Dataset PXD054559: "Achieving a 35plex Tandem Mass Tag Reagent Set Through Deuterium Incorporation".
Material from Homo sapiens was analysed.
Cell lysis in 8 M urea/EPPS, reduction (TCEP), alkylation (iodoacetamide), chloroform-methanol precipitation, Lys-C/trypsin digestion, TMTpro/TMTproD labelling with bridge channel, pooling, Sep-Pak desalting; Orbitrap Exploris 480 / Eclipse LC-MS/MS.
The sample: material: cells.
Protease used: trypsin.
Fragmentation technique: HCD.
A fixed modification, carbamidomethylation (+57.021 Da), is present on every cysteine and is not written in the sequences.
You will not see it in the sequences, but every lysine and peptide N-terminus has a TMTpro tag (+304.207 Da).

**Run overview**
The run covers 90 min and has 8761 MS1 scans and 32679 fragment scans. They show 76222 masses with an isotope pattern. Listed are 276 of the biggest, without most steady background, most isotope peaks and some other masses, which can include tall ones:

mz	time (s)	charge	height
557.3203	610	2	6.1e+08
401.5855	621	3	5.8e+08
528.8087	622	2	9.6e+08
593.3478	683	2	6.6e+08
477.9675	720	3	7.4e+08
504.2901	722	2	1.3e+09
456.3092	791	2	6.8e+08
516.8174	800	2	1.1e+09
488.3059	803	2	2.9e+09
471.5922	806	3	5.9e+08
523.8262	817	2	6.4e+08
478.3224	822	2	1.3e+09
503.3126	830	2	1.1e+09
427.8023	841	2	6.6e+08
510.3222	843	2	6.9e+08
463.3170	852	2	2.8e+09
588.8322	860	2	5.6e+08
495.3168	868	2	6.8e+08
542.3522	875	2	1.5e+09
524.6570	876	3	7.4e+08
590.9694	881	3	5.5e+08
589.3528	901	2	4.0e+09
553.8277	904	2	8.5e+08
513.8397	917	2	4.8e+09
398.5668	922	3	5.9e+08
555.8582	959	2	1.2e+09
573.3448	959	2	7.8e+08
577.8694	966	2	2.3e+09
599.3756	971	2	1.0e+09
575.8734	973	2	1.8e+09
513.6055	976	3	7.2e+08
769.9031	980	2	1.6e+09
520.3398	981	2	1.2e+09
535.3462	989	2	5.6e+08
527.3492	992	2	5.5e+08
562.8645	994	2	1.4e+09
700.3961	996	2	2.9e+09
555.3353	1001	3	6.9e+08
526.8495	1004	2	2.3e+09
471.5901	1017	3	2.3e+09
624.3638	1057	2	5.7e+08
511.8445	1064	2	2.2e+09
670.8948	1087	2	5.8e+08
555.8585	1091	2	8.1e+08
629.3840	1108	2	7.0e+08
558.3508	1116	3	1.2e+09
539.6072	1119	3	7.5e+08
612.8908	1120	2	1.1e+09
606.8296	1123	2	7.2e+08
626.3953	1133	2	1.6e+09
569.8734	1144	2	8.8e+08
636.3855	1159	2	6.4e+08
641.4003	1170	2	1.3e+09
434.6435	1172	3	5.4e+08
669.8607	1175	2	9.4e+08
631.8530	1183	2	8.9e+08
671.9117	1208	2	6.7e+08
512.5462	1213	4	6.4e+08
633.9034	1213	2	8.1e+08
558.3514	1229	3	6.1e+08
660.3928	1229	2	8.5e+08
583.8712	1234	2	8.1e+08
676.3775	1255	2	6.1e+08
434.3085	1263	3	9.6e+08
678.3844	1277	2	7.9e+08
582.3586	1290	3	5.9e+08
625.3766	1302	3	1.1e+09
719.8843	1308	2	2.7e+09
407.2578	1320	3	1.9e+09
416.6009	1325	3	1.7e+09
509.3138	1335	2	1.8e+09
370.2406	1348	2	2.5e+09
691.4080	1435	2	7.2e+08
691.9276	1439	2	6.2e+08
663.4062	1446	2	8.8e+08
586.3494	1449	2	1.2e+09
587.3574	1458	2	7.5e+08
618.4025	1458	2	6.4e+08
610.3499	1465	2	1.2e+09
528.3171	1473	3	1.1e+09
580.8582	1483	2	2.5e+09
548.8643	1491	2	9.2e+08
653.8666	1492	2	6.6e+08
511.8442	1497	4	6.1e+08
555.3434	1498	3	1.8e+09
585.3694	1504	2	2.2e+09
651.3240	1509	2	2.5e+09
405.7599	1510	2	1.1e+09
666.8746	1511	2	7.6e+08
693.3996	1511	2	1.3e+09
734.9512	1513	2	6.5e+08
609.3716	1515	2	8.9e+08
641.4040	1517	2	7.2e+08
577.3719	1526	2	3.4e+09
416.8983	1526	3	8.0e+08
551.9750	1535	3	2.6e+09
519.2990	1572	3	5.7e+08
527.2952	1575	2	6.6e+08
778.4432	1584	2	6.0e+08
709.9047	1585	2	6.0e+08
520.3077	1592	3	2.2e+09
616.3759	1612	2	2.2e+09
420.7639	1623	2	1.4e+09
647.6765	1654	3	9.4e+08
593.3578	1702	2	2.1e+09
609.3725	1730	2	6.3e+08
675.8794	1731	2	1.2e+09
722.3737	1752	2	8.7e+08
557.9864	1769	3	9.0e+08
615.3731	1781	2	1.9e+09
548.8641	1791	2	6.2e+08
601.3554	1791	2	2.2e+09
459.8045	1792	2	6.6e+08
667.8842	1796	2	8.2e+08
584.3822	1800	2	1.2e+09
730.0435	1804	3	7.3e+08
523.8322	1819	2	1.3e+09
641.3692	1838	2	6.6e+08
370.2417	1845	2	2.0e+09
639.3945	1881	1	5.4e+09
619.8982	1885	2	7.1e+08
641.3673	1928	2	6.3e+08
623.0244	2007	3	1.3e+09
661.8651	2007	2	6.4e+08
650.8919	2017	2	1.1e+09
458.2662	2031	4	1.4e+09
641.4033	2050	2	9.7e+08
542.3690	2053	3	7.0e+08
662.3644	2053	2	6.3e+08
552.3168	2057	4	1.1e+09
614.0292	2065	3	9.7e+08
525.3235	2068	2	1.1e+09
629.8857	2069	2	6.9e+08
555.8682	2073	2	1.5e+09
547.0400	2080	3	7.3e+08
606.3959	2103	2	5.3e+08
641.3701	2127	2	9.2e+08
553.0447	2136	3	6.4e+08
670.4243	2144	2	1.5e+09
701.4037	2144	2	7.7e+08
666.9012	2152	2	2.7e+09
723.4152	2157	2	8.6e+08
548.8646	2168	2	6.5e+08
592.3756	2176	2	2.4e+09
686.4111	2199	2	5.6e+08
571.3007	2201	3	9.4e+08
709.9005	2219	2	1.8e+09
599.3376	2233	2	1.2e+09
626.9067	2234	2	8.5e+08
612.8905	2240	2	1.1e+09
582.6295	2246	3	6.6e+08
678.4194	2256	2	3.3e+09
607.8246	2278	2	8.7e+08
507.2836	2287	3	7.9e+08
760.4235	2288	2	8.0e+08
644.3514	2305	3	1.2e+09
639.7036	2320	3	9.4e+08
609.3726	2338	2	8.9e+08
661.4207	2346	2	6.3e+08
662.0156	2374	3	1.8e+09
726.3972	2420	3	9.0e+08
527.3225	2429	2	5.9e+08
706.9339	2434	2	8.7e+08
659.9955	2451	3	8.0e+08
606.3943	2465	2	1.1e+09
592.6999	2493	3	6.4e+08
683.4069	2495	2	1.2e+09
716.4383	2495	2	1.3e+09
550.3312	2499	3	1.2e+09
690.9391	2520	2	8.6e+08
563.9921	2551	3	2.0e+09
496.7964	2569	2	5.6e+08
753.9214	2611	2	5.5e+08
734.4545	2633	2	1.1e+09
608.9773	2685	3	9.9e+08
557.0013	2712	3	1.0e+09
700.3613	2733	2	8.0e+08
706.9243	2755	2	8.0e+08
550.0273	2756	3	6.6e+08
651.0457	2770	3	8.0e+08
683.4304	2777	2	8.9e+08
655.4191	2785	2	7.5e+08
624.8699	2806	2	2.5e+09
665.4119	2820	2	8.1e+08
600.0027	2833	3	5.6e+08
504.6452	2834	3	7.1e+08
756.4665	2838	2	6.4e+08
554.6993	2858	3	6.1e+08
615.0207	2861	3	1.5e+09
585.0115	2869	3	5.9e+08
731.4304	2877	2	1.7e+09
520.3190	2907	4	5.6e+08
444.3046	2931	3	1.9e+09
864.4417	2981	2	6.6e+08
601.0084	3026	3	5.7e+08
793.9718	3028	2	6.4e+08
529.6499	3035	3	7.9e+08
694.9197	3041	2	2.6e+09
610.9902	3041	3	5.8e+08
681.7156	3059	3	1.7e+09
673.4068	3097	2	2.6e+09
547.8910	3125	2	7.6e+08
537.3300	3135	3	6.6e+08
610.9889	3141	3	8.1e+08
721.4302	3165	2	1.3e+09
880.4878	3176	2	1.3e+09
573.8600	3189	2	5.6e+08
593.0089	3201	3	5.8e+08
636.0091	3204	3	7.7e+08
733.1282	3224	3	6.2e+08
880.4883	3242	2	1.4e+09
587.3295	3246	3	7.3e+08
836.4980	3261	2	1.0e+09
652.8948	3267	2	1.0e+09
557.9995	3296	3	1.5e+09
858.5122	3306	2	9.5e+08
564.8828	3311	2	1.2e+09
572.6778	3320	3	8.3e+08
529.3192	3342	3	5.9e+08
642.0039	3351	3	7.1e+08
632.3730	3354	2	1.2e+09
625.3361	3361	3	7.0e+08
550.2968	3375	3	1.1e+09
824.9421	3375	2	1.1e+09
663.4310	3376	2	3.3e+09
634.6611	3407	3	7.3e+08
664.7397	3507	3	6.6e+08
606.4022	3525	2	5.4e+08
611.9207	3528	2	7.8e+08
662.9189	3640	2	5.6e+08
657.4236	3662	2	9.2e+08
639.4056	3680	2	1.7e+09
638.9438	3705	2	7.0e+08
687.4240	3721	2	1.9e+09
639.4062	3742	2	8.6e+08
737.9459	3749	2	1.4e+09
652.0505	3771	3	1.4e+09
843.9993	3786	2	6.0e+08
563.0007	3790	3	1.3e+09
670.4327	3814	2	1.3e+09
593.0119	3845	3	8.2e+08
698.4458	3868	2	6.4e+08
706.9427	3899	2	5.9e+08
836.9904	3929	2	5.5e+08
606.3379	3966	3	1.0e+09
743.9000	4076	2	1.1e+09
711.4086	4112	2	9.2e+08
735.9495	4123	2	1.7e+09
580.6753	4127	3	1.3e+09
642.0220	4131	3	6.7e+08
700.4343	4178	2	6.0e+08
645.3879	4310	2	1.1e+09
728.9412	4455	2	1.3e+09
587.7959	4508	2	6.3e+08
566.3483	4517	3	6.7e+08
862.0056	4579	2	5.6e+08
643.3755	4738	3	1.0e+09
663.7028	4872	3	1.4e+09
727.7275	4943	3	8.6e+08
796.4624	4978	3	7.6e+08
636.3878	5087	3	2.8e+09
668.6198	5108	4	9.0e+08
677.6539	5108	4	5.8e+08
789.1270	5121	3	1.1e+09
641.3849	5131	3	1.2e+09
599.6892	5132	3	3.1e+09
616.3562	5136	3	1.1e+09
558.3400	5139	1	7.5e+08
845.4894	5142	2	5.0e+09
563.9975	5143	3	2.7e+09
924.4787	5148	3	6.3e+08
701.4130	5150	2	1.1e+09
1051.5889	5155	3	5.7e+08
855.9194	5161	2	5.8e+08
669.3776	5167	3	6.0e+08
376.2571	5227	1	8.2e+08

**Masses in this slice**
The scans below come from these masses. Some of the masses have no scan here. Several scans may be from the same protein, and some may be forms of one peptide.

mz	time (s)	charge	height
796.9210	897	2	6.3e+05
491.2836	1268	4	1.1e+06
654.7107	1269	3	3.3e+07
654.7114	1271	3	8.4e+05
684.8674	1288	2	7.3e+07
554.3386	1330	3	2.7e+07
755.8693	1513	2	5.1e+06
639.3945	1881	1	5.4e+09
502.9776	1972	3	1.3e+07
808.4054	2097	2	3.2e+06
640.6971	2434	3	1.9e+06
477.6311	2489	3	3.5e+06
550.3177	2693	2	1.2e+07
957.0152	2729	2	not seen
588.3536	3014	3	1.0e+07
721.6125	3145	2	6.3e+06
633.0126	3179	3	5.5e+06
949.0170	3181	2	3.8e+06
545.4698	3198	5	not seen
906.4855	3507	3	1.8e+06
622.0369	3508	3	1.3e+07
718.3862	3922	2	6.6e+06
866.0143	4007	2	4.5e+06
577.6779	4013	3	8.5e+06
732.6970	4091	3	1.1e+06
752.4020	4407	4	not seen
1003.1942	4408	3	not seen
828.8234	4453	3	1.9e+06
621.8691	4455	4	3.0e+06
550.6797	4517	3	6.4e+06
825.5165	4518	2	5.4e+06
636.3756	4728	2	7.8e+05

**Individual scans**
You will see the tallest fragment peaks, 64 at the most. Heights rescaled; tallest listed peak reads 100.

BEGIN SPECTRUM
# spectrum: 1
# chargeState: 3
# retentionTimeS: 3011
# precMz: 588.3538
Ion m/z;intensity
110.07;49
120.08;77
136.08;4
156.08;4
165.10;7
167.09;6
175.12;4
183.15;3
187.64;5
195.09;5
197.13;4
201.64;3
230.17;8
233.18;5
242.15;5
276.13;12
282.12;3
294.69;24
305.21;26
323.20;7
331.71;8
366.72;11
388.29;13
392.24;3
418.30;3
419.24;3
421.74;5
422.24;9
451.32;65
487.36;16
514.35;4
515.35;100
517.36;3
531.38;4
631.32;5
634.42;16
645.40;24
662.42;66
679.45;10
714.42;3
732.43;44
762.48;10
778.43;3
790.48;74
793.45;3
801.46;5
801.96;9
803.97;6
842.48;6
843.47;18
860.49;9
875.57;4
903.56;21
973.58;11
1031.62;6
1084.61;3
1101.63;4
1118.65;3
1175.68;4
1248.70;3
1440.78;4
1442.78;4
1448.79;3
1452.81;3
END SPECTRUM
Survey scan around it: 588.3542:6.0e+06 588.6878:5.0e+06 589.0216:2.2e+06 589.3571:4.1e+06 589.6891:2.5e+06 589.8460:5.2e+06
Possible identities:
#1 PLFQLQSGHK 99%
From: Conserved oligomeric Golgi complex subunit 2 (COG2, Q14746)
Fragment ions: 451.32 is y1 | 294.69 is y2(2+) | 645.40 is y3 | 323.20 is y3(2+) | 732.43 is y4 | 366.72 is y4(2+) | 860.49 is y5 | 973.58 is y6 | 1101.63 is y7 | 1248.70 is y8 | 515.35 is b2 | 662.42 is b3 | 790.48 is b4 | 903.56 is b5 | 1031.62 is b6 | 1118.65 is b7 | 1175.68 is b8 | 714.42 is y4-H2O | 842.48 is y5-H2O | 843.47 is y5-NH3 | 421.74 is y5-H2O(2+) | 422.24 is y5-NH3(2+) | 1084.61 is y7-NH3 | 487.36 is a2 | 634.42 is a3 | 762.48 is a4 | 875.57 is a5 | 167.09 is int GH-CO | 195.09 is int GH | 242.15 is int QL | 276.13 is int FQ | 282.12 is int SGH | 110.07 is H immonium | 120.08 is F immonium | 305.21 is cleaved tag

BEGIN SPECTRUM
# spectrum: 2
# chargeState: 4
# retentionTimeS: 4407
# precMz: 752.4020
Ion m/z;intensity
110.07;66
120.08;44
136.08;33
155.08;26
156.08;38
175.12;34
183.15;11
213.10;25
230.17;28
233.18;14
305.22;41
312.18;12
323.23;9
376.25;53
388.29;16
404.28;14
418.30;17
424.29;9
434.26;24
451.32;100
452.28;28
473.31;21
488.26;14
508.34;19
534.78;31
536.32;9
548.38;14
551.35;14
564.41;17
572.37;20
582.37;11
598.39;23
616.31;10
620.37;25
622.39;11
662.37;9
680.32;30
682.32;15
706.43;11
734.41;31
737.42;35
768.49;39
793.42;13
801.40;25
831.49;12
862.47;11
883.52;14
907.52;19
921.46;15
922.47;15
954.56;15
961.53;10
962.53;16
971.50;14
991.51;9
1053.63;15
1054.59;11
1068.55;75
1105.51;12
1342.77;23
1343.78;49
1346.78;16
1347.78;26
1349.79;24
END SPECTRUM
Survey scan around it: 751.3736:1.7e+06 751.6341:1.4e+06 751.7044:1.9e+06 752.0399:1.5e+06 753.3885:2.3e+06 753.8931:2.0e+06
Possible identities:
#1 APFNQEGQSTGPPPLIPGLGQQGAQGR 90%
From: pre-mRNA 3' end processing protein WDR33 (WDR33, Q9C0J8)
Fragment ions: 175.12 is y1 | 488.26 is y5 | 616.31 is y6 | 801.40 is y8 | 971.50 is y10 | 1068.55 is y11 | 534.78 is y11(2+) | 376.25 is b1 | 473.31 is b2 | 620.37 is b3 | 734.41 is b4 | 862.47 is b5 | 991.51 is b6 | 120.08 is F immonium | 305.22 is cleaved tag

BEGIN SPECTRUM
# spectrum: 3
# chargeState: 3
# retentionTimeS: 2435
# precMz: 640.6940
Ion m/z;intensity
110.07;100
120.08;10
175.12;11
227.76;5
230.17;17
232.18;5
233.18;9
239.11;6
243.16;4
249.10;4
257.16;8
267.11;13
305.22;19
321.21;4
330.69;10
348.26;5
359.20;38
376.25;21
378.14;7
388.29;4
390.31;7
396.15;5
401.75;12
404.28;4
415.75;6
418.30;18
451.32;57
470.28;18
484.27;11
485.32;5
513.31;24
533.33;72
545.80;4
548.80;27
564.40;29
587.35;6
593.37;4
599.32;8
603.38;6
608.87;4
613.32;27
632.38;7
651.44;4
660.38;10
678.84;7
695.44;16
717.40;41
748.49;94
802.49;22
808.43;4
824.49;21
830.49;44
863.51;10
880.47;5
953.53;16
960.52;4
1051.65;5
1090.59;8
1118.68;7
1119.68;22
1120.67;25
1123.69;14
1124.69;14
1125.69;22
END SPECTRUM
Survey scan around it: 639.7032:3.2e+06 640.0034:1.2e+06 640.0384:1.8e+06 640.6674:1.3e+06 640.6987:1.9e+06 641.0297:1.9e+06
Possible identities:
#1 AHFGIHEEMLK 99%
From: Protein arginine N-methyltransferase 1 (PRMT1, Q99873) (or a close relative)
Fragment ions: 451.32 is y1 | 564.40 is y2 | 695.44 is y3 | 824.49 is y4 | 953.53 is y5 | 1090.59 is y6 | 545.80 is y6(2+) | 376.25 is b1 | 513.31 is b2 | 257.16 is b2(2+) | 660.38 is b3 | 330.69 is b3(2+) | 717.40 is b4 | 359.20 is b4(2+) | 830.49 is b5 | 415.75 is b5(2+) | 484.27 is b6(2+) | 548.80 is b7(2+) | 613.32 is b8(2+) | 678.84 is b9(2+) | 348.26 is a1 | 485.32 is a2 | 632.38 is a3 | 802.49 is a5 | 239.11 is int HE-CO | 249.10 is int HE-H2O | 267.11 is int HE | 378.14 is int HEE-H2O | 396.15 is int HEE | 110.07 is H immonium | 120.08 is F immonium | 305.22 is cleaved tag

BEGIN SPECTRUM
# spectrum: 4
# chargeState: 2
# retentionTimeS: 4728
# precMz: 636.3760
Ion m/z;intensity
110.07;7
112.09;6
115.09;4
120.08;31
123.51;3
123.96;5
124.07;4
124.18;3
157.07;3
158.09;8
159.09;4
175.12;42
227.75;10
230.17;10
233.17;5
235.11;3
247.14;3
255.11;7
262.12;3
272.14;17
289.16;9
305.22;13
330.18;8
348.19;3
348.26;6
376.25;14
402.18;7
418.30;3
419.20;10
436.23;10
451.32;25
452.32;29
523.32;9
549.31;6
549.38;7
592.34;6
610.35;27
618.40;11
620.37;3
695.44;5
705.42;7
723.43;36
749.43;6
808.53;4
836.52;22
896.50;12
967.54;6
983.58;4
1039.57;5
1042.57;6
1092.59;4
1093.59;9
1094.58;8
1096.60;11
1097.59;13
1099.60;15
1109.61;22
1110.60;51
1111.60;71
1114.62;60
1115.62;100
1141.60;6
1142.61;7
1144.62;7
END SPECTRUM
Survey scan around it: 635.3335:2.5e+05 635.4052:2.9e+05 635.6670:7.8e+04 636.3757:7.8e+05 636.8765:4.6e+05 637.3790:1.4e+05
Possible identities:
#1 AFSILFNR 99%
From: Cytosolic phospholipase A2 (PLA2G4A, P47712)
Fragment ions: 175.12 is y1 | 289.16 is y2 | 436.23 is y3 | 549.31 is y4 | 749.43 is y6 | 896.50 is y7 | 376.25 is b1 | 523.32 is b2 | 610.35 is b3 | 723.43 is b4 | 836.52 is b5 | 983.58 is b6 | 158.09 is y1-NH3 | 272.14 is y2-NH3 | 419.20 is y3-NH3 | 592.34 is b3-H2O | 705.42 is b4-H2O | 348.26 is a1 | 695.44 is a4 | 330.18 is int FSI-H2O | 348.19 is int FSI | 112.09 is R-NH3 immonium | 120.08 is F immonium | 305.22 is cleaved tag

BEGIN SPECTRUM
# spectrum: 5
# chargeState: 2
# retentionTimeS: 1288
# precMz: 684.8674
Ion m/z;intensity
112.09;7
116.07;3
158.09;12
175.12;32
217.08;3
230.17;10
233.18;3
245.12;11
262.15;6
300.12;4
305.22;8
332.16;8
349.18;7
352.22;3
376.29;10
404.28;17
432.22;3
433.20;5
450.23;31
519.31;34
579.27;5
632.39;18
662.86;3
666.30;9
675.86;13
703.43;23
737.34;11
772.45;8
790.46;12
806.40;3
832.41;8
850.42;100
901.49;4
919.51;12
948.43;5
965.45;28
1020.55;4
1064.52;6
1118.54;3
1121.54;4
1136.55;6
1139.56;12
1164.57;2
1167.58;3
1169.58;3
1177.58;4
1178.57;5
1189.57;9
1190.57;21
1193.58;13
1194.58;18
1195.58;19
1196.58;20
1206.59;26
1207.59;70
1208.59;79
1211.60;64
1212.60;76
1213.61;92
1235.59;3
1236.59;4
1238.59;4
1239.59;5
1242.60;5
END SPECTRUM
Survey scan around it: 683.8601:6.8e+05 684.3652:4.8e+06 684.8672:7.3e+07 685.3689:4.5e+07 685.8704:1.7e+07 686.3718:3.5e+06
Possible identities:
#1 VDLASETSSR 99%
From: RNA-binding protein 34 (RBM34, P42696)
Fragment ions: 175.12 is y1 | 262.15 is y2 | 349.18 is y3 | 450.23 is y4 | 579.27 is y5 | 666.30 is y6 | 737.34 is y7 | 850.42 is y8 | 965.45 is y9 | 404.28 is b1 | 519.31 is b2 | 632.39 is b3 | 703.43 is b4 | 790.46 is b5 | 919.51 is b6 | 1020.55 is b7 | 158.09 is y1-NH3 | 245.12 is y2-NH3 | 332.16 is y3-NH3 | 432.22 is y4-H2O | 433.20 is y4-NH3 | 832.41 is y8-H2O | 948.43 is y9-NH3 | 772.45 is b5-H2O | 901.49 is b6-H2O | 376.29 is a1 | 675.86 is parent-H2O(2+) | 217.08 is int SE | 112.09 is R-NH3 immonium | 305.22 is cleaved tag

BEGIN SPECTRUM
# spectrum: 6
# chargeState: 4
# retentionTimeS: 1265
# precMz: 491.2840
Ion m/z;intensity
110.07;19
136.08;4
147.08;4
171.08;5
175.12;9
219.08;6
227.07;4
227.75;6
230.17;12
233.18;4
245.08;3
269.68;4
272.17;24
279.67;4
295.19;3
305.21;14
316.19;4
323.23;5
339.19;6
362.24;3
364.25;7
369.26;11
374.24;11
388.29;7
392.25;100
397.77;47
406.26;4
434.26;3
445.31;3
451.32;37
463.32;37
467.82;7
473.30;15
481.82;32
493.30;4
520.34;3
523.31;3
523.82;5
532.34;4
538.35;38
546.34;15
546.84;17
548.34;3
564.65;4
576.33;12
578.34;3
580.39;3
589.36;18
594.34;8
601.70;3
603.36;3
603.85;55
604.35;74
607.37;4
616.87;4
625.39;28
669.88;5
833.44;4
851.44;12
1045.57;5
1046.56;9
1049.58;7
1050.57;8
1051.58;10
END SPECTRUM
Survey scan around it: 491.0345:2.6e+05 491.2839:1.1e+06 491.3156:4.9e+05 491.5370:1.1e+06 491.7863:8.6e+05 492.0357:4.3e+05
Possible identities:
#1 KGPAEDMSSK 99%
From: Cytoskeleton-associated protein 5 (CKAP5, Q14008)
Fragment ions: 451.32 is y1 | 538.35 is y2 | 269.68 is y2(2+) | 625.39 is y3 | 369.26 is b1(2+) | 397.77 is b2(2+) | 481.82 is b4(2+) | 546.34 is b5(2+) | 603.85 is b6(2+) | 520.34 is y2-H2O | 607.37 is y3-H2O | 473.30 is b4-NH3(2+) | 305.21 is cleaved tag | 546.84 is b5(2+) M+1 | 604.35 is b6(2+) M+1

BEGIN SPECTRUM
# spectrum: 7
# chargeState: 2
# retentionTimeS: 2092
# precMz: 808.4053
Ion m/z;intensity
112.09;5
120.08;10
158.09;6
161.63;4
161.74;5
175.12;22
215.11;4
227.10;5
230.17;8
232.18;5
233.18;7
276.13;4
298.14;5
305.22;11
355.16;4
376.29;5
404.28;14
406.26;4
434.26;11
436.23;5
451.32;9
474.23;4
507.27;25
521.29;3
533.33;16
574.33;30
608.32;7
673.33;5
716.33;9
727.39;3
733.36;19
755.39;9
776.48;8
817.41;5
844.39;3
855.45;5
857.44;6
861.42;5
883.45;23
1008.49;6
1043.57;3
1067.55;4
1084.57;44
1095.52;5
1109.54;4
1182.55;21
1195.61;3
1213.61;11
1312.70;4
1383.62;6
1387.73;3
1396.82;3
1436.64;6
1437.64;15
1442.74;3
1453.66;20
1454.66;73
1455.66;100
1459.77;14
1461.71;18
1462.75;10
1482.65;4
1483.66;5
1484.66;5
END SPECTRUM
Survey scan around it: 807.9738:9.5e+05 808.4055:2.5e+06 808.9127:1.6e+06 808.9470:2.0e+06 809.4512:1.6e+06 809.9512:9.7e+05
Possible identities:
#1 ESSFQPEAGFGR 99%
From: Homeobox protein Hox-B4 (HOXB4, P17483)
Fragment ions: 175.12 is y1 | 436.23 is y4 | 507.27 is y5 | 733.36 is y7 | 861.42 is y8 | 1008.49 is y9 | 1095.52 is y10 | 1182.55 is y11 | 434.26 is b1 | 521.29 is b2 | 608.32 is b3 | 755.39 is b4 | 883.45 is b5 | 1109.54 is b7 | 158.09 is y1-NH3 | 215.11 is y2-NH3 | 716.33 is y7-NH3 | 844.39 is y8-NH3 | 406.26 is a1 | 727.39 is a4 | 855.45 is a5 | 276.13 is int AGF | 298.14 is int PEA | 355.16 is int QPE | 112.09 is R-NH3 immonium | 120.08 is F immonium | 305.22 is cleaved tag

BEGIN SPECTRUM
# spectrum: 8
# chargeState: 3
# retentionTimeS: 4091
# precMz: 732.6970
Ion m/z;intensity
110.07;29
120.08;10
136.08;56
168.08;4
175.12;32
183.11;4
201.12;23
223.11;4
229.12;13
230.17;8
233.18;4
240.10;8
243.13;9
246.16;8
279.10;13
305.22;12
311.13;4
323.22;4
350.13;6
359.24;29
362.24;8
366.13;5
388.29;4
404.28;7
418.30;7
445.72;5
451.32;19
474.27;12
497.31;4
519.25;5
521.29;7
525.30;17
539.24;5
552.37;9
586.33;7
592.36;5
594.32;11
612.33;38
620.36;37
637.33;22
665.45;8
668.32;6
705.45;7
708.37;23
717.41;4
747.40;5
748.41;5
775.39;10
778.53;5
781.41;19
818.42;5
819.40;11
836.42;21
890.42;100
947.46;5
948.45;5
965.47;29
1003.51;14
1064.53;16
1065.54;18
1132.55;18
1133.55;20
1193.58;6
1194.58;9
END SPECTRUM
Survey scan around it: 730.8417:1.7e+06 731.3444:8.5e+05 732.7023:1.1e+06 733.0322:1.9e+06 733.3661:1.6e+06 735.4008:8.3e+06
Possible identities:
#1 GYSYDLEVEQAYDLAR 99%
From: Proteasome subunit beta type-5 (PSMB5, P28074)
Fragment ions: 175.12 is y1 | 246.16 is y2 | 359.24 is y3 | 474.27 is y4 | 637.33 is y5 | 708.37 is y6 | 836.42 is y7 | 965.47 is y8 | 1064.53 is y9 | 1193.58 is y10 | 362.24 is b1 | 525.30 is b2 | 612.33 is b3 | 775.39 is b4 | 890.42 is b5 | 1003.51 is b6 | 1132.55 is b7 | 818.42 is y7-H2O | 819.40 is y7-NH3 | 947.46 is y8-H2O | 594.32 is b3-H2O | 497.31 is a2 | 747.40 is a4 | 201.12 is int DL-CO | 229.12 is int DL | 243.13 is int LE | 279.10 is int YD | 350.13 is int AYD | 366.13 is int SYD | 136.08 is Y immonium | 305.22 is cleaved tag | 948.45 is y8-H2O M+1 | 1065.54 is y9 M+1 | 1133.55 is b7 M+1 | 1194.58 is y10 M+1

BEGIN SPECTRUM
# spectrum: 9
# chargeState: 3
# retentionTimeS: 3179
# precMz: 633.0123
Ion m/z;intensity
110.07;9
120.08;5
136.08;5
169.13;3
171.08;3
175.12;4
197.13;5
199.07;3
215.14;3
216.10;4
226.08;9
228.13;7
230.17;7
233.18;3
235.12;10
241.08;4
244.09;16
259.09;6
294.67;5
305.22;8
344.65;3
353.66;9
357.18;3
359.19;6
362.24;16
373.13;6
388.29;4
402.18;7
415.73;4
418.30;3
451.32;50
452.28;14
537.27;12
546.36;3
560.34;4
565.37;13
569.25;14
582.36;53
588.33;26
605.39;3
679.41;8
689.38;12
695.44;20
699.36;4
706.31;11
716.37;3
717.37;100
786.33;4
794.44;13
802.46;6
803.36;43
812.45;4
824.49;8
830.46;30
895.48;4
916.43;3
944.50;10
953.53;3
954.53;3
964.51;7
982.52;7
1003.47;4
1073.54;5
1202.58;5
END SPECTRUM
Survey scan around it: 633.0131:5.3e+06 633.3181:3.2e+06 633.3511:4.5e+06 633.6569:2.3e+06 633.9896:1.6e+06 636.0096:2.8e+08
Possible identities:
#1 GPEEINEELMK 99%
From: Cytosolic phospholipase A2 (PLA2G4A, P47712)
Fragment ions: 451.32 is y1 | 582.36 is y2 | 695.44 is y3 | 824.49 is y4 | 953.53 is y5 | 362.24 is b1 | 588.33 is b3 | 717.37 is b4 | 830.46 is b5 | 944.50 is b6 | 1073.54 is b7 | 1202.58 is b8 | 699.36 is b4-H2O | 812.45 is b5-H2O | 560.34 is a3 | 689.38 is a4 | 802.46 is a5 | 216.10 is int NE-CO | 226.08 is int NE-H2O | 228.13 is int IN | 241.08 is int EE-H2O | 244.09 is int NE | 259.09 is int EE | 357.18 is int EIN | 373.13 is int NEE | 305.22 is cleaved tag | 954.53 is y5 M+1

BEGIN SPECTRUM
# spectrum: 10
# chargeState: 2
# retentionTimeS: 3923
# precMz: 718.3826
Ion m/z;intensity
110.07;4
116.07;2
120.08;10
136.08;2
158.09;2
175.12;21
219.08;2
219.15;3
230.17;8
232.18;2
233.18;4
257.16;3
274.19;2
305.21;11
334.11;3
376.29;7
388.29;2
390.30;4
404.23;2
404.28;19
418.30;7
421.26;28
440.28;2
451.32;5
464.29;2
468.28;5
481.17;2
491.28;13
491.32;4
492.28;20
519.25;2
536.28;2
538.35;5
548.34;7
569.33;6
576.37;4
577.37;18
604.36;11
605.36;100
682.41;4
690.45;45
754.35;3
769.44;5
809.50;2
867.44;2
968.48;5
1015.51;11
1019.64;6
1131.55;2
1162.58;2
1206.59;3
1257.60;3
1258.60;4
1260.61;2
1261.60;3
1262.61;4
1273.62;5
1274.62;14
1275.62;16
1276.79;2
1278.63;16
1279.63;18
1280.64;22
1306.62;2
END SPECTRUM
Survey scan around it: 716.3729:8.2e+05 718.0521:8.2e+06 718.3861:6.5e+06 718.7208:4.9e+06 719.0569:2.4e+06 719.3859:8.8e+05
Possible identities:
#1 YTISMDFVR 99%
From: Conserved oligomeric Golgi complex subunit 2 (COG2, Q14746)
Fragment ions: 175.12 is y1 | 274.19 is y2 | 421.26 is y3 | 536.28 is y4 | 754.35 is y6 | 867.44 is y7 | 968.48 is y8 | 468.28 is b1 | 569.33 is b2 | 682.41 is b3 | 769.44 is b4 | 1015.51 is b6 | 1162.58 is b7 | 158.09 is y1-NH3 | 257.16 is y2-NH3 | 404.23 is y3-NH3 | 519.25 is y4-NH3 | 440.28 is a1 | 334.11 is int SMD | 481.17 is int SMDF | 120.08 is F immonium | 136.08 is Y immonium | 305.21 is cleaved tag

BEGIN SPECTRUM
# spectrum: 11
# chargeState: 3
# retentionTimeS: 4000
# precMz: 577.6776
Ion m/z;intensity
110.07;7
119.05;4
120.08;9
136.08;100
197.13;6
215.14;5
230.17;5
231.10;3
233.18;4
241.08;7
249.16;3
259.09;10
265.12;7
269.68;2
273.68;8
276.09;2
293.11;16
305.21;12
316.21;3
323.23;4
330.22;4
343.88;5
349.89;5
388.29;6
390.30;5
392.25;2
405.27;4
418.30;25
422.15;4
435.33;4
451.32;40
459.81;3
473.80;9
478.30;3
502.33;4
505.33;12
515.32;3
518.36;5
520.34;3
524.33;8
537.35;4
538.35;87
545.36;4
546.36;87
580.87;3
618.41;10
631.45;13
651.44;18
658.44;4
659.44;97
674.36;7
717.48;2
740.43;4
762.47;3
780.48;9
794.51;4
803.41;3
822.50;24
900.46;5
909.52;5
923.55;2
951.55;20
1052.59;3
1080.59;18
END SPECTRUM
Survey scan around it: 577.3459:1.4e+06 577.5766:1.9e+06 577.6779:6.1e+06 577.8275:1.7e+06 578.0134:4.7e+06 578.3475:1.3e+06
Possible identities:
#1 LQIYEEISK 99%
From: N-alpha-acetyltransferase 16, NatA auxiliary subunit (NAA16, Q6N069)
Fragment ions: 451.32 is y1 | 538.35 is y2 | 269.68 is y2(2+) | 651.44 is y3 | 780.48 is y4 | 909.52 is y5 | 418.30 is b1 | 546.36 is b2 | 659.44 is b3 | 822.50 is b4 | 951.55 is b5 | 1080.59 is b6 | 520.34 is y2-H2O | 762.47 is y4-H2O | 390.30 is a1 | 518.36 is a2 | 631.45 is a3 | 794.51 is a4 | 923.55 is a5 | 1052.59 is a6 | 231.10 is int EE-CO | 241.08 is int EE-H2O | 259.09 is int EE | 265.12 is int YE-CO | 293.11 is int YE | 422.15 is int YEE | 136.08 is Y immonium | 305.21 is cleaved tag

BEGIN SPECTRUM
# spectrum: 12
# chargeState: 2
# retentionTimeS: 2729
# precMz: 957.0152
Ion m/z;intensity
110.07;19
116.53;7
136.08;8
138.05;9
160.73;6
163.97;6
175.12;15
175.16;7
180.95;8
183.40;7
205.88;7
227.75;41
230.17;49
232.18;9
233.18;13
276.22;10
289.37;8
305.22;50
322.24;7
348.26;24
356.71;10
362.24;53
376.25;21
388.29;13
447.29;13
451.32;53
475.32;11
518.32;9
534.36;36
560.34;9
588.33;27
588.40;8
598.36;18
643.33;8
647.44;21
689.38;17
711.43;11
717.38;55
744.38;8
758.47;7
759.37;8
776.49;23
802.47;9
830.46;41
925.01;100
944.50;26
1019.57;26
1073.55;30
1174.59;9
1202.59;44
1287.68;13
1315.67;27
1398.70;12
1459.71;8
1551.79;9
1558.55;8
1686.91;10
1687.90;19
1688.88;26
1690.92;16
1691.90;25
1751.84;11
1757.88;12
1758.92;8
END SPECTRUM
Compared with scan 9, the neutral mass is about 16.00 Da heavier. The peaks in common include that scan's b1, b3, b4, b5, b6, b7, b8 and y1. Moved by the same mass: scan 9's y2 to 598.36, y3 to 711.43.
Possible identities:
#1 GPEEINEELM[Oxidation]K 99%
From: Cytosolic phospholipase A2 (PLA2G4A, P47712)
Fragment ions: 451.32 is y1 | 598.36 is y2 | 711.43 is y3 | 1551.79 is y10 | 362.24 is b1 | 588.33 is b3 | 717.38 is b4 | 830.46 is b5 | 944.50 is b6 | 1073.55 is b7 | 1202.59 is b8 | 1315.67 is b9 | 534.36 is y2-CH4SO | 647.44 is y3-CH4SO | 776.49 is y4-CH4SO | 1019.57 is y6-CH4SO | 560.34 is a3 | 689.38 is a4 | 802.47 is a5 | 1174.59 is a8 | 1287.68 is a9 | 925.01 is parent-CH4SO(2+) | 305.22 is cleaved tag

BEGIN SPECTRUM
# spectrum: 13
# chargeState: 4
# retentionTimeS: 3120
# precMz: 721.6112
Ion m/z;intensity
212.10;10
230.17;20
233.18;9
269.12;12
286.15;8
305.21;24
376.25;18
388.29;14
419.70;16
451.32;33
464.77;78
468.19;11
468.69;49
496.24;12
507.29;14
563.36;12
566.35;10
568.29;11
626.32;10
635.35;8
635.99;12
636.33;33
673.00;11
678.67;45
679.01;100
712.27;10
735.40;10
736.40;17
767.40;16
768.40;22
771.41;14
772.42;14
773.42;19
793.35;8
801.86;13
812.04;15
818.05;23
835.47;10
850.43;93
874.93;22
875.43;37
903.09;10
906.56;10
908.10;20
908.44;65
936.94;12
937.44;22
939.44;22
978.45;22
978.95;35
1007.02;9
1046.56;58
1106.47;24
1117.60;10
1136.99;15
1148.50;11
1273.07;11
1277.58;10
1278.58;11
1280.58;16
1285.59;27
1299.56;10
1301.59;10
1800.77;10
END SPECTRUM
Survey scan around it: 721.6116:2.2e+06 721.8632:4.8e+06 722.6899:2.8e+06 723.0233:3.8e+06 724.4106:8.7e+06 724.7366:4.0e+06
Possible identities:
#1 AMEVDERPTEQYSDIGGLDK and a sodium ion in place of a proton (+21.982 Da), position not fixed by the fragments 40%
From: 26S proteasome regulatory subunit 6A (PSMC3, P17980), if the peptide is right
Fragment ions: 451.32 is y1 | 464.77 is y6(2+) | 874.93 is y13(2+) | 678.67 is y15(3+) | 376.25 is b1 | 507.29 is b2 | 636.33 is b3 | 735.40 is b4 | 850.43 is b5 | 568.29 is b7(2+) | 978.45 is b14(2+) | 305.21 is cleaved tag | 679.01 is y15(3+) M+1 | 875.43 is y13(2+) M+1 | 978.95 is b14(2+) M+1

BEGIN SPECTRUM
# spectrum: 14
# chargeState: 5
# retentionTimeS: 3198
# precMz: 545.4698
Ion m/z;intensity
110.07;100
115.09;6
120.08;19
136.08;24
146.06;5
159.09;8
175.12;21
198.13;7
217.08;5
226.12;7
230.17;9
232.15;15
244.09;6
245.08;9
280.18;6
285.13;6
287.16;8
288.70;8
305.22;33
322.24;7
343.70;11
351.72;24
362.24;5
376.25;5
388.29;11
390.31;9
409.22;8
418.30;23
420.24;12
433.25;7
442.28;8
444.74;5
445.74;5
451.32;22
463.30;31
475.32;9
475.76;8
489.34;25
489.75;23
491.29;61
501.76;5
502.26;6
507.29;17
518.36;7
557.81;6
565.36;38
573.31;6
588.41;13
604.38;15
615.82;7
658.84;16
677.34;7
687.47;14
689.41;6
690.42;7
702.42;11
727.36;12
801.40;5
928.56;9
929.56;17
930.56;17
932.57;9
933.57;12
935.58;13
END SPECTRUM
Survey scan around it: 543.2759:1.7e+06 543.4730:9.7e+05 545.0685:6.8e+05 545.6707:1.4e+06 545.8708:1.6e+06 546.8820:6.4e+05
Possible identities:
#1 WLQDEM[Oxidation]FHSDFQHHNK 99%
From: Cytoskeleton-associated protein 5 (CKAP5, Q14008)
Fragment ions: 451.32 is y1 | 565.36 is y2 | 702.42 is y3 | 351.72 is y3(2+) | 420.24 is y4(2+) | 557.81 is y6(2+) | 658.84 is y8(2+) | 727.36 is y9(2+) | 491.29 is b1 | 604.38 is b2 | 475.76 is y5-NH3(2+) | 463.30 is a1 | 217.08 is int DE-CO | 244.09 is int QD | 245.08 is int DE | 285.13 is int FH | 110.07 is H immonium | 120.08 is F immonium | 159.09 is W immonium | 305.22 is cleaved tag

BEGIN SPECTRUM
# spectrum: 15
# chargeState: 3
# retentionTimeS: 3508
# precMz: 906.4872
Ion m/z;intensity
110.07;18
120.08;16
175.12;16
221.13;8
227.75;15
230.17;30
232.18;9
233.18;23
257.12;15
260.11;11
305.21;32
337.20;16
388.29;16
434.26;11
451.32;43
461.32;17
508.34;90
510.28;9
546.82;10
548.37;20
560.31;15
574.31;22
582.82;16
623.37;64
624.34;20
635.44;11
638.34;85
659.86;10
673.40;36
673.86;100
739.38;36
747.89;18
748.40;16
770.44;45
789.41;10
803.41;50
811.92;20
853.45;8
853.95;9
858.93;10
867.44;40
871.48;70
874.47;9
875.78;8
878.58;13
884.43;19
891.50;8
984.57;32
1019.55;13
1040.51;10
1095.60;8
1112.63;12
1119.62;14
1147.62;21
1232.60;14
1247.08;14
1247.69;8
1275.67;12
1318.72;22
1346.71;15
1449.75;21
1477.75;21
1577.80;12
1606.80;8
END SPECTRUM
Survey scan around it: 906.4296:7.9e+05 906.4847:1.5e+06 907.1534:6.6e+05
Possible identities:
#1 RPDFAQQQAMQQLTFDGK 99%
From: pre-mRNA 3' end processing protein WDR33 (WDR33, Q9C0J8)
Fragment ions: 451.32 is y1 | 508.34 is y2 | 623.37 is y3 | 770.44 is y4 | 871.48 is y5 | 984.57 is y6 | 1112.63 is y7 | 461.32 is b1 | 673.40 is b3 | 337.20 is b3(2+) | 891.50 is b5 | 1019.55 is b6 | 510.28 is b6(2+) | 1147.62 is b7 | 574.31 is b7(2+) | 1275.67 is b8 | 638.34 is b8(2+) | 1346.71 is b9 | 673.86 is b9(2+) | 1477.75 is b10 | 739.38 is b10(2+) | 803.41 is b11(2+) | 867.44 is b12(2+) | 1095.60 is y7-NH3 | 874.47 is b5-NH3 | 858.93 is b12-NH3(2+) | 1119.62 is a7 | 1318.72 is a9 | 1449.75 is a10 | 257.12 is int QQ | 260.11 is int MQ | 120.08 is F immonium | 305.21 is cleaved tag

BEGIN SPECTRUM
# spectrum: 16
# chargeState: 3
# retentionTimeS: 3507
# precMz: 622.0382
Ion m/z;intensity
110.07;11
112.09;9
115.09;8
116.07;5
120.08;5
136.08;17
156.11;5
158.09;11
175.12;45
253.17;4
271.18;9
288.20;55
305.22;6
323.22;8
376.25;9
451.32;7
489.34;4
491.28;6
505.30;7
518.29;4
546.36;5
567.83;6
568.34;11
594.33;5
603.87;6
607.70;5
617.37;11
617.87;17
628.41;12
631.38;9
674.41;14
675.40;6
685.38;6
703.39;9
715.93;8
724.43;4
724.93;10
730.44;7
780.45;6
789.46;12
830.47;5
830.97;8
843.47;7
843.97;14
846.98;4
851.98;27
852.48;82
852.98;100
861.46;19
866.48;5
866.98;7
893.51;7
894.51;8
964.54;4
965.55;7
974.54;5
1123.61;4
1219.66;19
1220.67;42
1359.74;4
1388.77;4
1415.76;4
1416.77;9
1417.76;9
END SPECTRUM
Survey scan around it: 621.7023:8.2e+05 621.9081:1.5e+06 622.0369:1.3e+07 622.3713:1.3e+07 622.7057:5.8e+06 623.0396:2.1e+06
Possible identities:
#1 ALRPGTAYVLTELR 99%
From: CST complex subunit CTC1 (CTC1, Q2NKJ3)
Fragment ions: 175.12 is y1 | 288.20 is y2 | 518.29 is y4 | 631.38 is y5 | 730.44 is y6 | 893.51 is y7 | 964.54 is y8 | 1219.66 is y11 | 376.25 is b1 | 489.34 is b2 | 323.22 is b3(2+) | 567.83 is b8(2+) | 617.37 is b9(2+) | 724.43 is b11(2+) | 158.09 is y1-NH3 | 271.18 is y2-NH3 | 628.41 is b3-NH3 | 112.09 is R-NH3 immonium | 136.08 is Y immonium | 305.22 is cleaved tag | 617.87 is b9(2+) M+1 | 894.51 is y7 M+1

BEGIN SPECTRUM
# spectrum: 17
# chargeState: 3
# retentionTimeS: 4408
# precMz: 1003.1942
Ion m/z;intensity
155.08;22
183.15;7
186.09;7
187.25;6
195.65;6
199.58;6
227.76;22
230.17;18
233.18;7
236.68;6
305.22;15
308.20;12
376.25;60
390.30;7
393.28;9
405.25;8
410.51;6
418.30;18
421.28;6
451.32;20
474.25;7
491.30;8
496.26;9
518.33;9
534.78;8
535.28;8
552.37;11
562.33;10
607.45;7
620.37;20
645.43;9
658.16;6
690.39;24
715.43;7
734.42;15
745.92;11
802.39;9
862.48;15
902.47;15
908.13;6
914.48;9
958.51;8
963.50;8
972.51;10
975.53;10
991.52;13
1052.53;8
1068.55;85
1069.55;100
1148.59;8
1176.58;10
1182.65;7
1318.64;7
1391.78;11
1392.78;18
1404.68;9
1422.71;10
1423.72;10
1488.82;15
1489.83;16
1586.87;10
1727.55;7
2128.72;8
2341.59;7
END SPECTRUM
Possible identities:
#1 APFNQEGQSTGPPPLIPGLGQQGAQGR picked at isotope +1 35%
#2 APFNQEGQSTGPPPLIPGLGQQGAQ[Deamidated]GR 15%
#3 APFNQEGQSTGPPPLIPGLGQQ[Deamidated]GAQGR 15%
#4 APFNQEGQSTGPPPLIPGLGQ[Deamidated]QGAQGR 15%
From: pre-mRNA 3' end processing protein WDR33 (WDR33, Q9C0J8)
Fragment ions (top candidate): 914.48 is y9 | 1068.55 is y11 | 534.78 is y11(2+) | 1391.78 is y14 | 1488.82 is y15 | 376.25 is b1 | 620.37 is b3 | 734.42 is b4 | 862.48 is b5 | 991.52 is b6 | 1404.68 is b11-NH3 | 308.20 is int PPL | 405.25 is int PPPL | 305.22 is cleaved tag | 535.28 is y11(2+) M+1 | 1069.55 is y11 M+1 | 1392.78 is y14 M+1 | 1489.83 is y15 M+1

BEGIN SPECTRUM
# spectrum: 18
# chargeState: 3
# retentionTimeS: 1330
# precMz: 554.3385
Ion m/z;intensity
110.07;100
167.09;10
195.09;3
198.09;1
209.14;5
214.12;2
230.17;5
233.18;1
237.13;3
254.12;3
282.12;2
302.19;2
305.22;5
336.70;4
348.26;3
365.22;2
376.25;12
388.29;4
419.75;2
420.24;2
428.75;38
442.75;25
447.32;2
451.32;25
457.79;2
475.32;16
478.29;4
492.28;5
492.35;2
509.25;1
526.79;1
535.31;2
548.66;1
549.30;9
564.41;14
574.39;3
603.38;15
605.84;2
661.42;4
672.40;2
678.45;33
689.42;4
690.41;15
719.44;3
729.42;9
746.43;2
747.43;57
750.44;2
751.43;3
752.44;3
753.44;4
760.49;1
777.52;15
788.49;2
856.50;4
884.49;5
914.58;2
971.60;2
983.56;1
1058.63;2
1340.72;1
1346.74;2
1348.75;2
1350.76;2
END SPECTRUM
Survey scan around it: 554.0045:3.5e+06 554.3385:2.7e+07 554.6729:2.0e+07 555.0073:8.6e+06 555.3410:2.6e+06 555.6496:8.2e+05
Possible identities:
#1 AVQSGHVNLK 99%
From: Transcription initiation factor TFIID subunit 7 (TAF7, Q15545)
Fragment ions: 451.32 is y1 | 564.41 is y2 | 678.45 is y3 | 777.52 is y4 | 914.58 is y5 | 457.79 is y5(2+) | 971.60 is y6 | 1058.63 is y7 | 376.25 is b1 | 475.32 is b2 | 603.38 is b3 | 690.41 is b4 | 747.43 is b5 | 884.49 is b6 | 442.75 is b6(2+) | 983.56 is b7 | 492.28 is b7(2+) | 549.30 is b8(2+) | 605.84 is b9(2+) | 661.42 is y3-NH3 | 760.49 is y4-NH3 | 672.40 is b4-H2O | 729.42 is b5-H2O | 348.26 is a1 | 447.32 is a2 | 719.44 is a5 | 856.50 is a6 | 548.66 is parent-NH3(3+) | 167.09 is int GH-CO | 195.09 is int GH | 209.14 is int HV-CO | 214.12 is int VN | 237.13 is int HV | 282.12 is int SGH | 110.07 is H immonium | 305.22 is cleaved tag

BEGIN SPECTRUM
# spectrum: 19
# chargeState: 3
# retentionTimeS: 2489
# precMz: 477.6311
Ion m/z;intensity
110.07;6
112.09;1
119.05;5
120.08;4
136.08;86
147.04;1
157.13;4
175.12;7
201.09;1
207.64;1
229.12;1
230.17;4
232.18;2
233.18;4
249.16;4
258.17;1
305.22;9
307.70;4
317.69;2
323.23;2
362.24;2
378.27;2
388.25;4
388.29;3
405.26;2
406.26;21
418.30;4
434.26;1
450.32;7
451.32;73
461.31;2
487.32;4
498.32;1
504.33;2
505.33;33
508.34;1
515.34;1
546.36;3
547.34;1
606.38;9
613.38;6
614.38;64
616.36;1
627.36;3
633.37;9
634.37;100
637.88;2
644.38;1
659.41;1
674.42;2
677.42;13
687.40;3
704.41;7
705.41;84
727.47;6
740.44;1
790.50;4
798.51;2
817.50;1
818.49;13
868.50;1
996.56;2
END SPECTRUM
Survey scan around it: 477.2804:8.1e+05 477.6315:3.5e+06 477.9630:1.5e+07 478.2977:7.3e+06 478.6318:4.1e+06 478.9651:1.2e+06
Possible identities:
#1 LQQLEALRR 90%
From: Aldehyde dehydrogenase family 3 member A2 (ALDH3A2, P51648)
Fragment ions: 175.12 is y1 | 515.34 is y4 | 258.17 is y4(2+) | 644.38 is y5 | 418.30 is b1 | 546.36 is b2 | 674.42 is b3 | 498.32 is y4-NH3 | 627.36 is y5-NH3 | 740.44 is y6-NH3 | 868.50 is y7-NH3 | 434.26 is y7-H2O(2+) | 996.56 is y8-NH3 | 112.09 is R-NH3 immonium | 305.22 is cleaved tag

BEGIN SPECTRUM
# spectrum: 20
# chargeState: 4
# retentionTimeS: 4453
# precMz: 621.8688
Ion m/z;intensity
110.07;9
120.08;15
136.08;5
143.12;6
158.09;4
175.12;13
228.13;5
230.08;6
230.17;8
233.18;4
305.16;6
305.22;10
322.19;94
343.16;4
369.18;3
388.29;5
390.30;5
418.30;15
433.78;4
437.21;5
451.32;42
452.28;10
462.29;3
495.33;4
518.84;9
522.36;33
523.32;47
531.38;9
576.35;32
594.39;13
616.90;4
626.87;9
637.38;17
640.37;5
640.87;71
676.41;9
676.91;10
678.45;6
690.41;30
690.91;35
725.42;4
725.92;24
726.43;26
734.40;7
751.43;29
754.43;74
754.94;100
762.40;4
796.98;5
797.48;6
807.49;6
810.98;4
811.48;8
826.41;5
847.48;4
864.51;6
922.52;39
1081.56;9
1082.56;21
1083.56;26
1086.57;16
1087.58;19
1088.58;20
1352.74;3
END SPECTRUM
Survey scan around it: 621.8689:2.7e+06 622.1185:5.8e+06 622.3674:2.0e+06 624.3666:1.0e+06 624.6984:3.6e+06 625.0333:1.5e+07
Possible identities:
#1 KEGLDEVAGIINDAK 99%
From: Cytoskeleton-associated protein 5 (CKAP5, Q14008)
Fragment ions: 451.32 is y1 | 522.36 is y2 | 637.38 is y3 | 751.43 is y4 | 864.51 is y5 | 433.78 is b2(2+) | 462.29 is b3(2+) | 518.84 is b4(2+) | 576.35 is b5(2+) | 640.87 is b6(2+) | 690.41 is b7(2+) | 725.92 is b8(2+) | 754.43 is b9(2+) | 810.98 is b10(2+) | 734.40 is y4-NH3 | 847.48 is y5-NH3 | 228.13 is int VAG | 343.16 is int IND | 305.22 is cleaved tag | 690.91 is b7(2+) M+1 | 726.43 is b8(2+) M+1 | 754.94 is b9(2+) M+1
Likely also present: ILFEDFR (2+, m/z 622.35): 175.12 is y1 | 322.19 is y2 | 437.21 is y3 | 531.38 is b2 | 678.45 is b3 | 807.49 is b4 | 826.41 is y6 | 922.52 is b5

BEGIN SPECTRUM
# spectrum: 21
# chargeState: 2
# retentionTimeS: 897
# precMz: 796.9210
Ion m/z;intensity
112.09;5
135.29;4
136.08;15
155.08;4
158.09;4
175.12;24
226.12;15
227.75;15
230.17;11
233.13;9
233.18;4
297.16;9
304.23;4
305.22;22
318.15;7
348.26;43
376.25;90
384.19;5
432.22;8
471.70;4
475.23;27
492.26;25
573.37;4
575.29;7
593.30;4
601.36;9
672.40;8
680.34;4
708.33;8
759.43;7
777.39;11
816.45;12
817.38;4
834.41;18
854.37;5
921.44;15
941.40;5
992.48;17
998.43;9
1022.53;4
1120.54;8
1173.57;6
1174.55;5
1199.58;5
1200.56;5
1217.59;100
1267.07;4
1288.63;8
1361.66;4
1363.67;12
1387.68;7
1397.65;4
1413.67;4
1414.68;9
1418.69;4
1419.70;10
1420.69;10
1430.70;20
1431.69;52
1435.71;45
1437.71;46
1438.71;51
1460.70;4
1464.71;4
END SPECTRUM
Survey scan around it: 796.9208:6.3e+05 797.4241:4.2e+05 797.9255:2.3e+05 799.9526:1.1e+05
Possible identities:
#1 APQASGPSTPGYR 99%
From: Zinc finger protein ZXDC (ZXDC, Q2QGD7)
Fragment ions: 175.12 is y1 | 492.26 is y4 | 593.30 is y5 | 680.34 is y6 | 777.39 is y7 | 834.41 is y8 | 921.44 is y9 | 992.48 is y10 | 1120.54 is y11 | 1217.59 is y12 | 376.25 is b1 | 601.36 is b3 | 672.40 is b4 | 759.43 is b5 | 816.45 is b6 | 158.09 is y1-NH3 | 475.23 is y4-NH3 | 575.29 is y5-H2O | 817.38 is y8-NH3 | 1199.58 is y12-H2O | 1200.56 is y12-NH3 | 348.26 is a1 | 573.37 is a3 | 155.08 is int GP | 226.12 is int PQ | 297.16 is int PQA | 318.15 is int PGY | 384.19 is int PQAS | 112.09 is R-NH3 immonium | 136.08 is Y immonium | 305.22 is cleaved tag

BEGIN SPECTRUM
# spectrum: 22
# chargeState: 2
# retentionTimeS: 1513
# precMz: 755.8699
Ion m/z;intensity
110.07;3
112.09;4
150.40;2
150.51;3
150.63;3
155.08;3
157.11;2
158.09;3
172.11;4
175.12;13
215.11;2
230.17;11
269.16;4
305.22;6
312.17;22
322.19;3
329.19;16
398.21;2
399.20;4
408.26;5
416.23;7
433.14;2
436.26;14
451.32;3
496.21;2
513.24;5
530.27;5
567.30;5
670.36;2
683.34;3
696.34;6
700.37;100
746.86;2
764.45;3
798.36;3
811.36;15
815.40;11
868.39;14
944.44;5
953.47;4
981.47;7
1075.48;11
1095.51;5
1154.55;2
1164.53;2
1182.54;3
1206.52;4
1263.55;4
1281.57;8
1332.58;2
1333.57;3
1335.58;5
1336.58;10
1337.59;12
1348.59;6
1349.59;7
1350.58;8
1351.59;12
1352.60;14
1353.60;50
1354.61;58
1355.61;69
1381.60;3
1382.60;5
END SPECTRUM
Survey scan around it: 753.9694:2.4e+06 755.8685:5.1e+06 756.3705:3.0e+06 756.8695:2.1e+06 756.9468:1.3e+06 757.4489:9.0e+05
Possible identities:
#1 MMEDGINSPGR 99%
From: Isoform 3 of Hyccin (HYCC1, Q9BYI3-3)
Fragment ions: 175.12 is y1 | 329.19 is y3 | 416.23 is y4 | 530.27 is y5 | 700.37 is y7 | 815.40 is y8 | 944.44 is y9 | 1075.48 is y10 | 436.26 is b1 | 567.30 is b2 | 696.34 is b3 | 811.36 is b4 | 868.39 is b5 | 981.47 is b6 | 1095.51 is b7 | 1182.54 is b8 | 157.11 is y1-H2O | 158.09 is y1-NH3 | 215.11 is y2-NH3 | 312.17 is y3-NH3 | 398.21 is y4-H2O | 399.20 is y4-NH3 | 513.24 is y5-NH3 | 683.34 is y7-NH3 | 1164.53 is b8-H2O | 408.26 is a1 | 953.47 is a6 | 1154.55 is a8 | 746.86 is parent-H2O(2+) | 155.08 is int PG | 433.14 is int MEDG | 112.09 is R-NH3 immonium | 305.22 is cleaved tag

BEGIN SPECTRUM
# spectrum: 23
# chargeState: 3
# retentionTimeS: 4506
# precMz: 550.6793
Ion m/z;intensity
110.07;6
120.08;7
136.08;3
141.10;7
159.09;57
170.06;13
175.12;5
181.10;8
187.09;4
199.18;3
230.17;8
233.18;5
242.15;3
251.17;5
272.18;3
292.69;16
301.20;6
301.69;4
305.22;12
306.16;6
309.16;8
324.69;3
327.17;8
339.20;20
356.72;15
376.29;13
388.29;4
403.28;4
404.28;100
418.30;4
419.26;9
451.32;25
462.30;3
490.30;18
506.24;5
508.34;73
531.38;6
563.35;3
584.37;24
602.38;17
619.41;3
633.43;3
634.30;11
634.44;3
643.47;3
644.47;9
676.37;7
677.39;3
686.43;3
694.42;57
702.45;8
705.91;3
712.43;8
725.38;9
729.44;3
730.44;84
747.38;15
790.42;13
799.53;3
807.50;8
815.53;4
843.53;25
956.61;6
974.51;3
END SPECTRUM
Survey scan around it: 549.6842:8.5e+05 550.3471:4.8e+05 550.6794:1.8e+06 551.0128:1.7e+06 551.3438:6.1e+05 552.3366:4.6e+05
Possible identities:
#1 VPTQIIWGK 99%
From: Monoacylglycerol lipase ABHD6 (ABHD6, Q9BV23)
Fragment ions: 451.32 is y1 | 508.34 is y2 | 694.42 is y3 | 807.50 is y4 | 404.28 is b1 | 602.38 is b3 | 730.44 is b4 | 843.53 is b5 | 956.61 is b6 | 677.39 is y3-NH3 | 339.20 is y3-NH3(2+) | 584.37 is b3-H2O | 712.43 is b4-H2O | 376.29 is a1 | 702.45 is a4 | 815.53 is a5 | 242.15 is int QI | 309.16 is int PTQ-H2O | 327.17 is int PTQ | 159.09 is W immonium | 305.22 is cleaved tag

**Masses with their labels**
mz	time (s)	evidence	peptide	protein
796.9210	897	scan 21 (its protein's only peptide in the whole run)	APQASGPSTPGYR	ZXDC (rests on one peptide)
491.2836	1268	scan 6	KGPAEDMSSK	CKAP5
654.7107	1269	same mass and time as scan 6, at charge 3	KGPAEDMSSK	CKAP5
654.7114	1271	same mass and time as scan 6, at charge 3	KGPAEDMSSK	CKAP5
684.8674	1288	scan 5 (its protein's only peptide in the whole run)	VDLASETSSR	RBM34 (rests on one peptide)
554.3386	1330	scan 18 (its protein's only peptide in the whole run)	AVQSGHVNLK	TAF7 (rests on one peptide)
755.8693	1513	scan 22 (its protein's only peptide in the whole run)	MMEDGINSPGR	HYCC1 (rests on one peptide)
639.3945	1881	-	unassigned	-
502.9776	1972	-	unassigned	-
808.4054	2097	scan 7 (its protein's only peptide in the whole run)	ESSFQPEAGFGR	HOXB4 (rests on one peptide)
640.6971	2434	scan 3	AHFGIHEEMLK	PRMT1 (or a close relative)
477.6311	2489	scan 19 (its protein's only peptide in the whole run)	LQQLEALRR	ALDH3A2 (rests on one peptide)
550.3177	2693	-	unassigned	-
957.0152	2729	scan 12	GPEEINEELM[Oxidation]K	PLA2G4A
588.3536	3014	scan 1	PLFQLQSGHK	COG2
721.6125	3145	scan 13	AMEVDERPTEQYSDIGGLDK with a sodium ion in place of a proton (+21.982 Da) (unlocalised) (only a guess)	PSMC3, if the peptide is right
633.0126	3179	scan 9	GPEEINEELMK	PLA2G4A
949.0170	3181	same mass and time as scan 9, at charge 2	GPEEINEELMK	PLA2G4A
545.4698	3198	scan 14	WLQDEM[Oxidation]FHSDFQHHNK	CKAP5
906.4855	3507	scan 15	RPDFAQQQAMQQLTFDGK	WDR33
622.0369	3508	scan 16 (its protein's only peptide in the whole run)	ALRPGTAYVLTELR	CTC1 (rests on one peptide)
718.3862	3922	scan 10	YTISMDFVR	COG2
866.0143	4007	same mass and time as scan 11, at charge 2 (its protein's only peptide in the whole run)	LQIYEEISK	NAA16 (rests on one peptide)
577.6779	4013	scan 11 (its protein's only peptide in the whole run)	LQIYEEISK	NAA16 (rests on one peptide)
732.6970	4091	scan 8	GYSYDLEVEQAYDLAR	PSMB5
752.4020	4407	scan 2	APFNQEGQSTGPPPLIPGLGQQGAQGR	WDR33
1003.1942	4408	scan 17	APFNQEGQSTGPPPLIPGLGQQGAQGR picked at isotope +1 (modification uncertain)	WDR33
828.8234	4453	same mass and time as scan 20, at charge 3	KEGLDEVAGIINDAK	CKAP5
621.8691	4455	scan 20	KEGLDEVAGIINDAK	CKAP5
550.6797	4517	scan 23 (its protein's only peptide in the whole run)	VPTQIIWGK	ABHD6 (rests on one peptide)
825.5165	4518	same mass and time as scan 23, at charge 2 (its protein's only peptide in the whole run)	VPTQIIWGK	ABHD6 (rests on one peptide)
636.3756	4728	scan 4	AFSILFNR	PLA2G4A

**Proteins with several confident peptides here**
- Scans 1 and 10: 2 peptides of Conserved oligomeric Golgi complex subunit 2 (COG2, Q14746). These scans cover residues 344-352 and 614-623 of its 738 residues.
- Scans 2, 15 and 17: 2 peptides of pre-mRNA 3' end processing protein WDR33 (WDR33, Q9C0J8). These scans cover residues 29-46 and 916-942 of its 1336 residues.
- Scans 4, 9 and 12: 2 peptides of Cytosolic phospholipase A2 (PLA2G4A, P47712). These scans cover residues 247-257 and 396-403 of its 749 residues.
- Scans 6, 14 and 20: 3 peptides of Cytoskeleton-associated protein 5 (CKAP5, Q14008). These scans cover residues 878-892, 1207-1222 and 1454-1463 of its 2032 residues.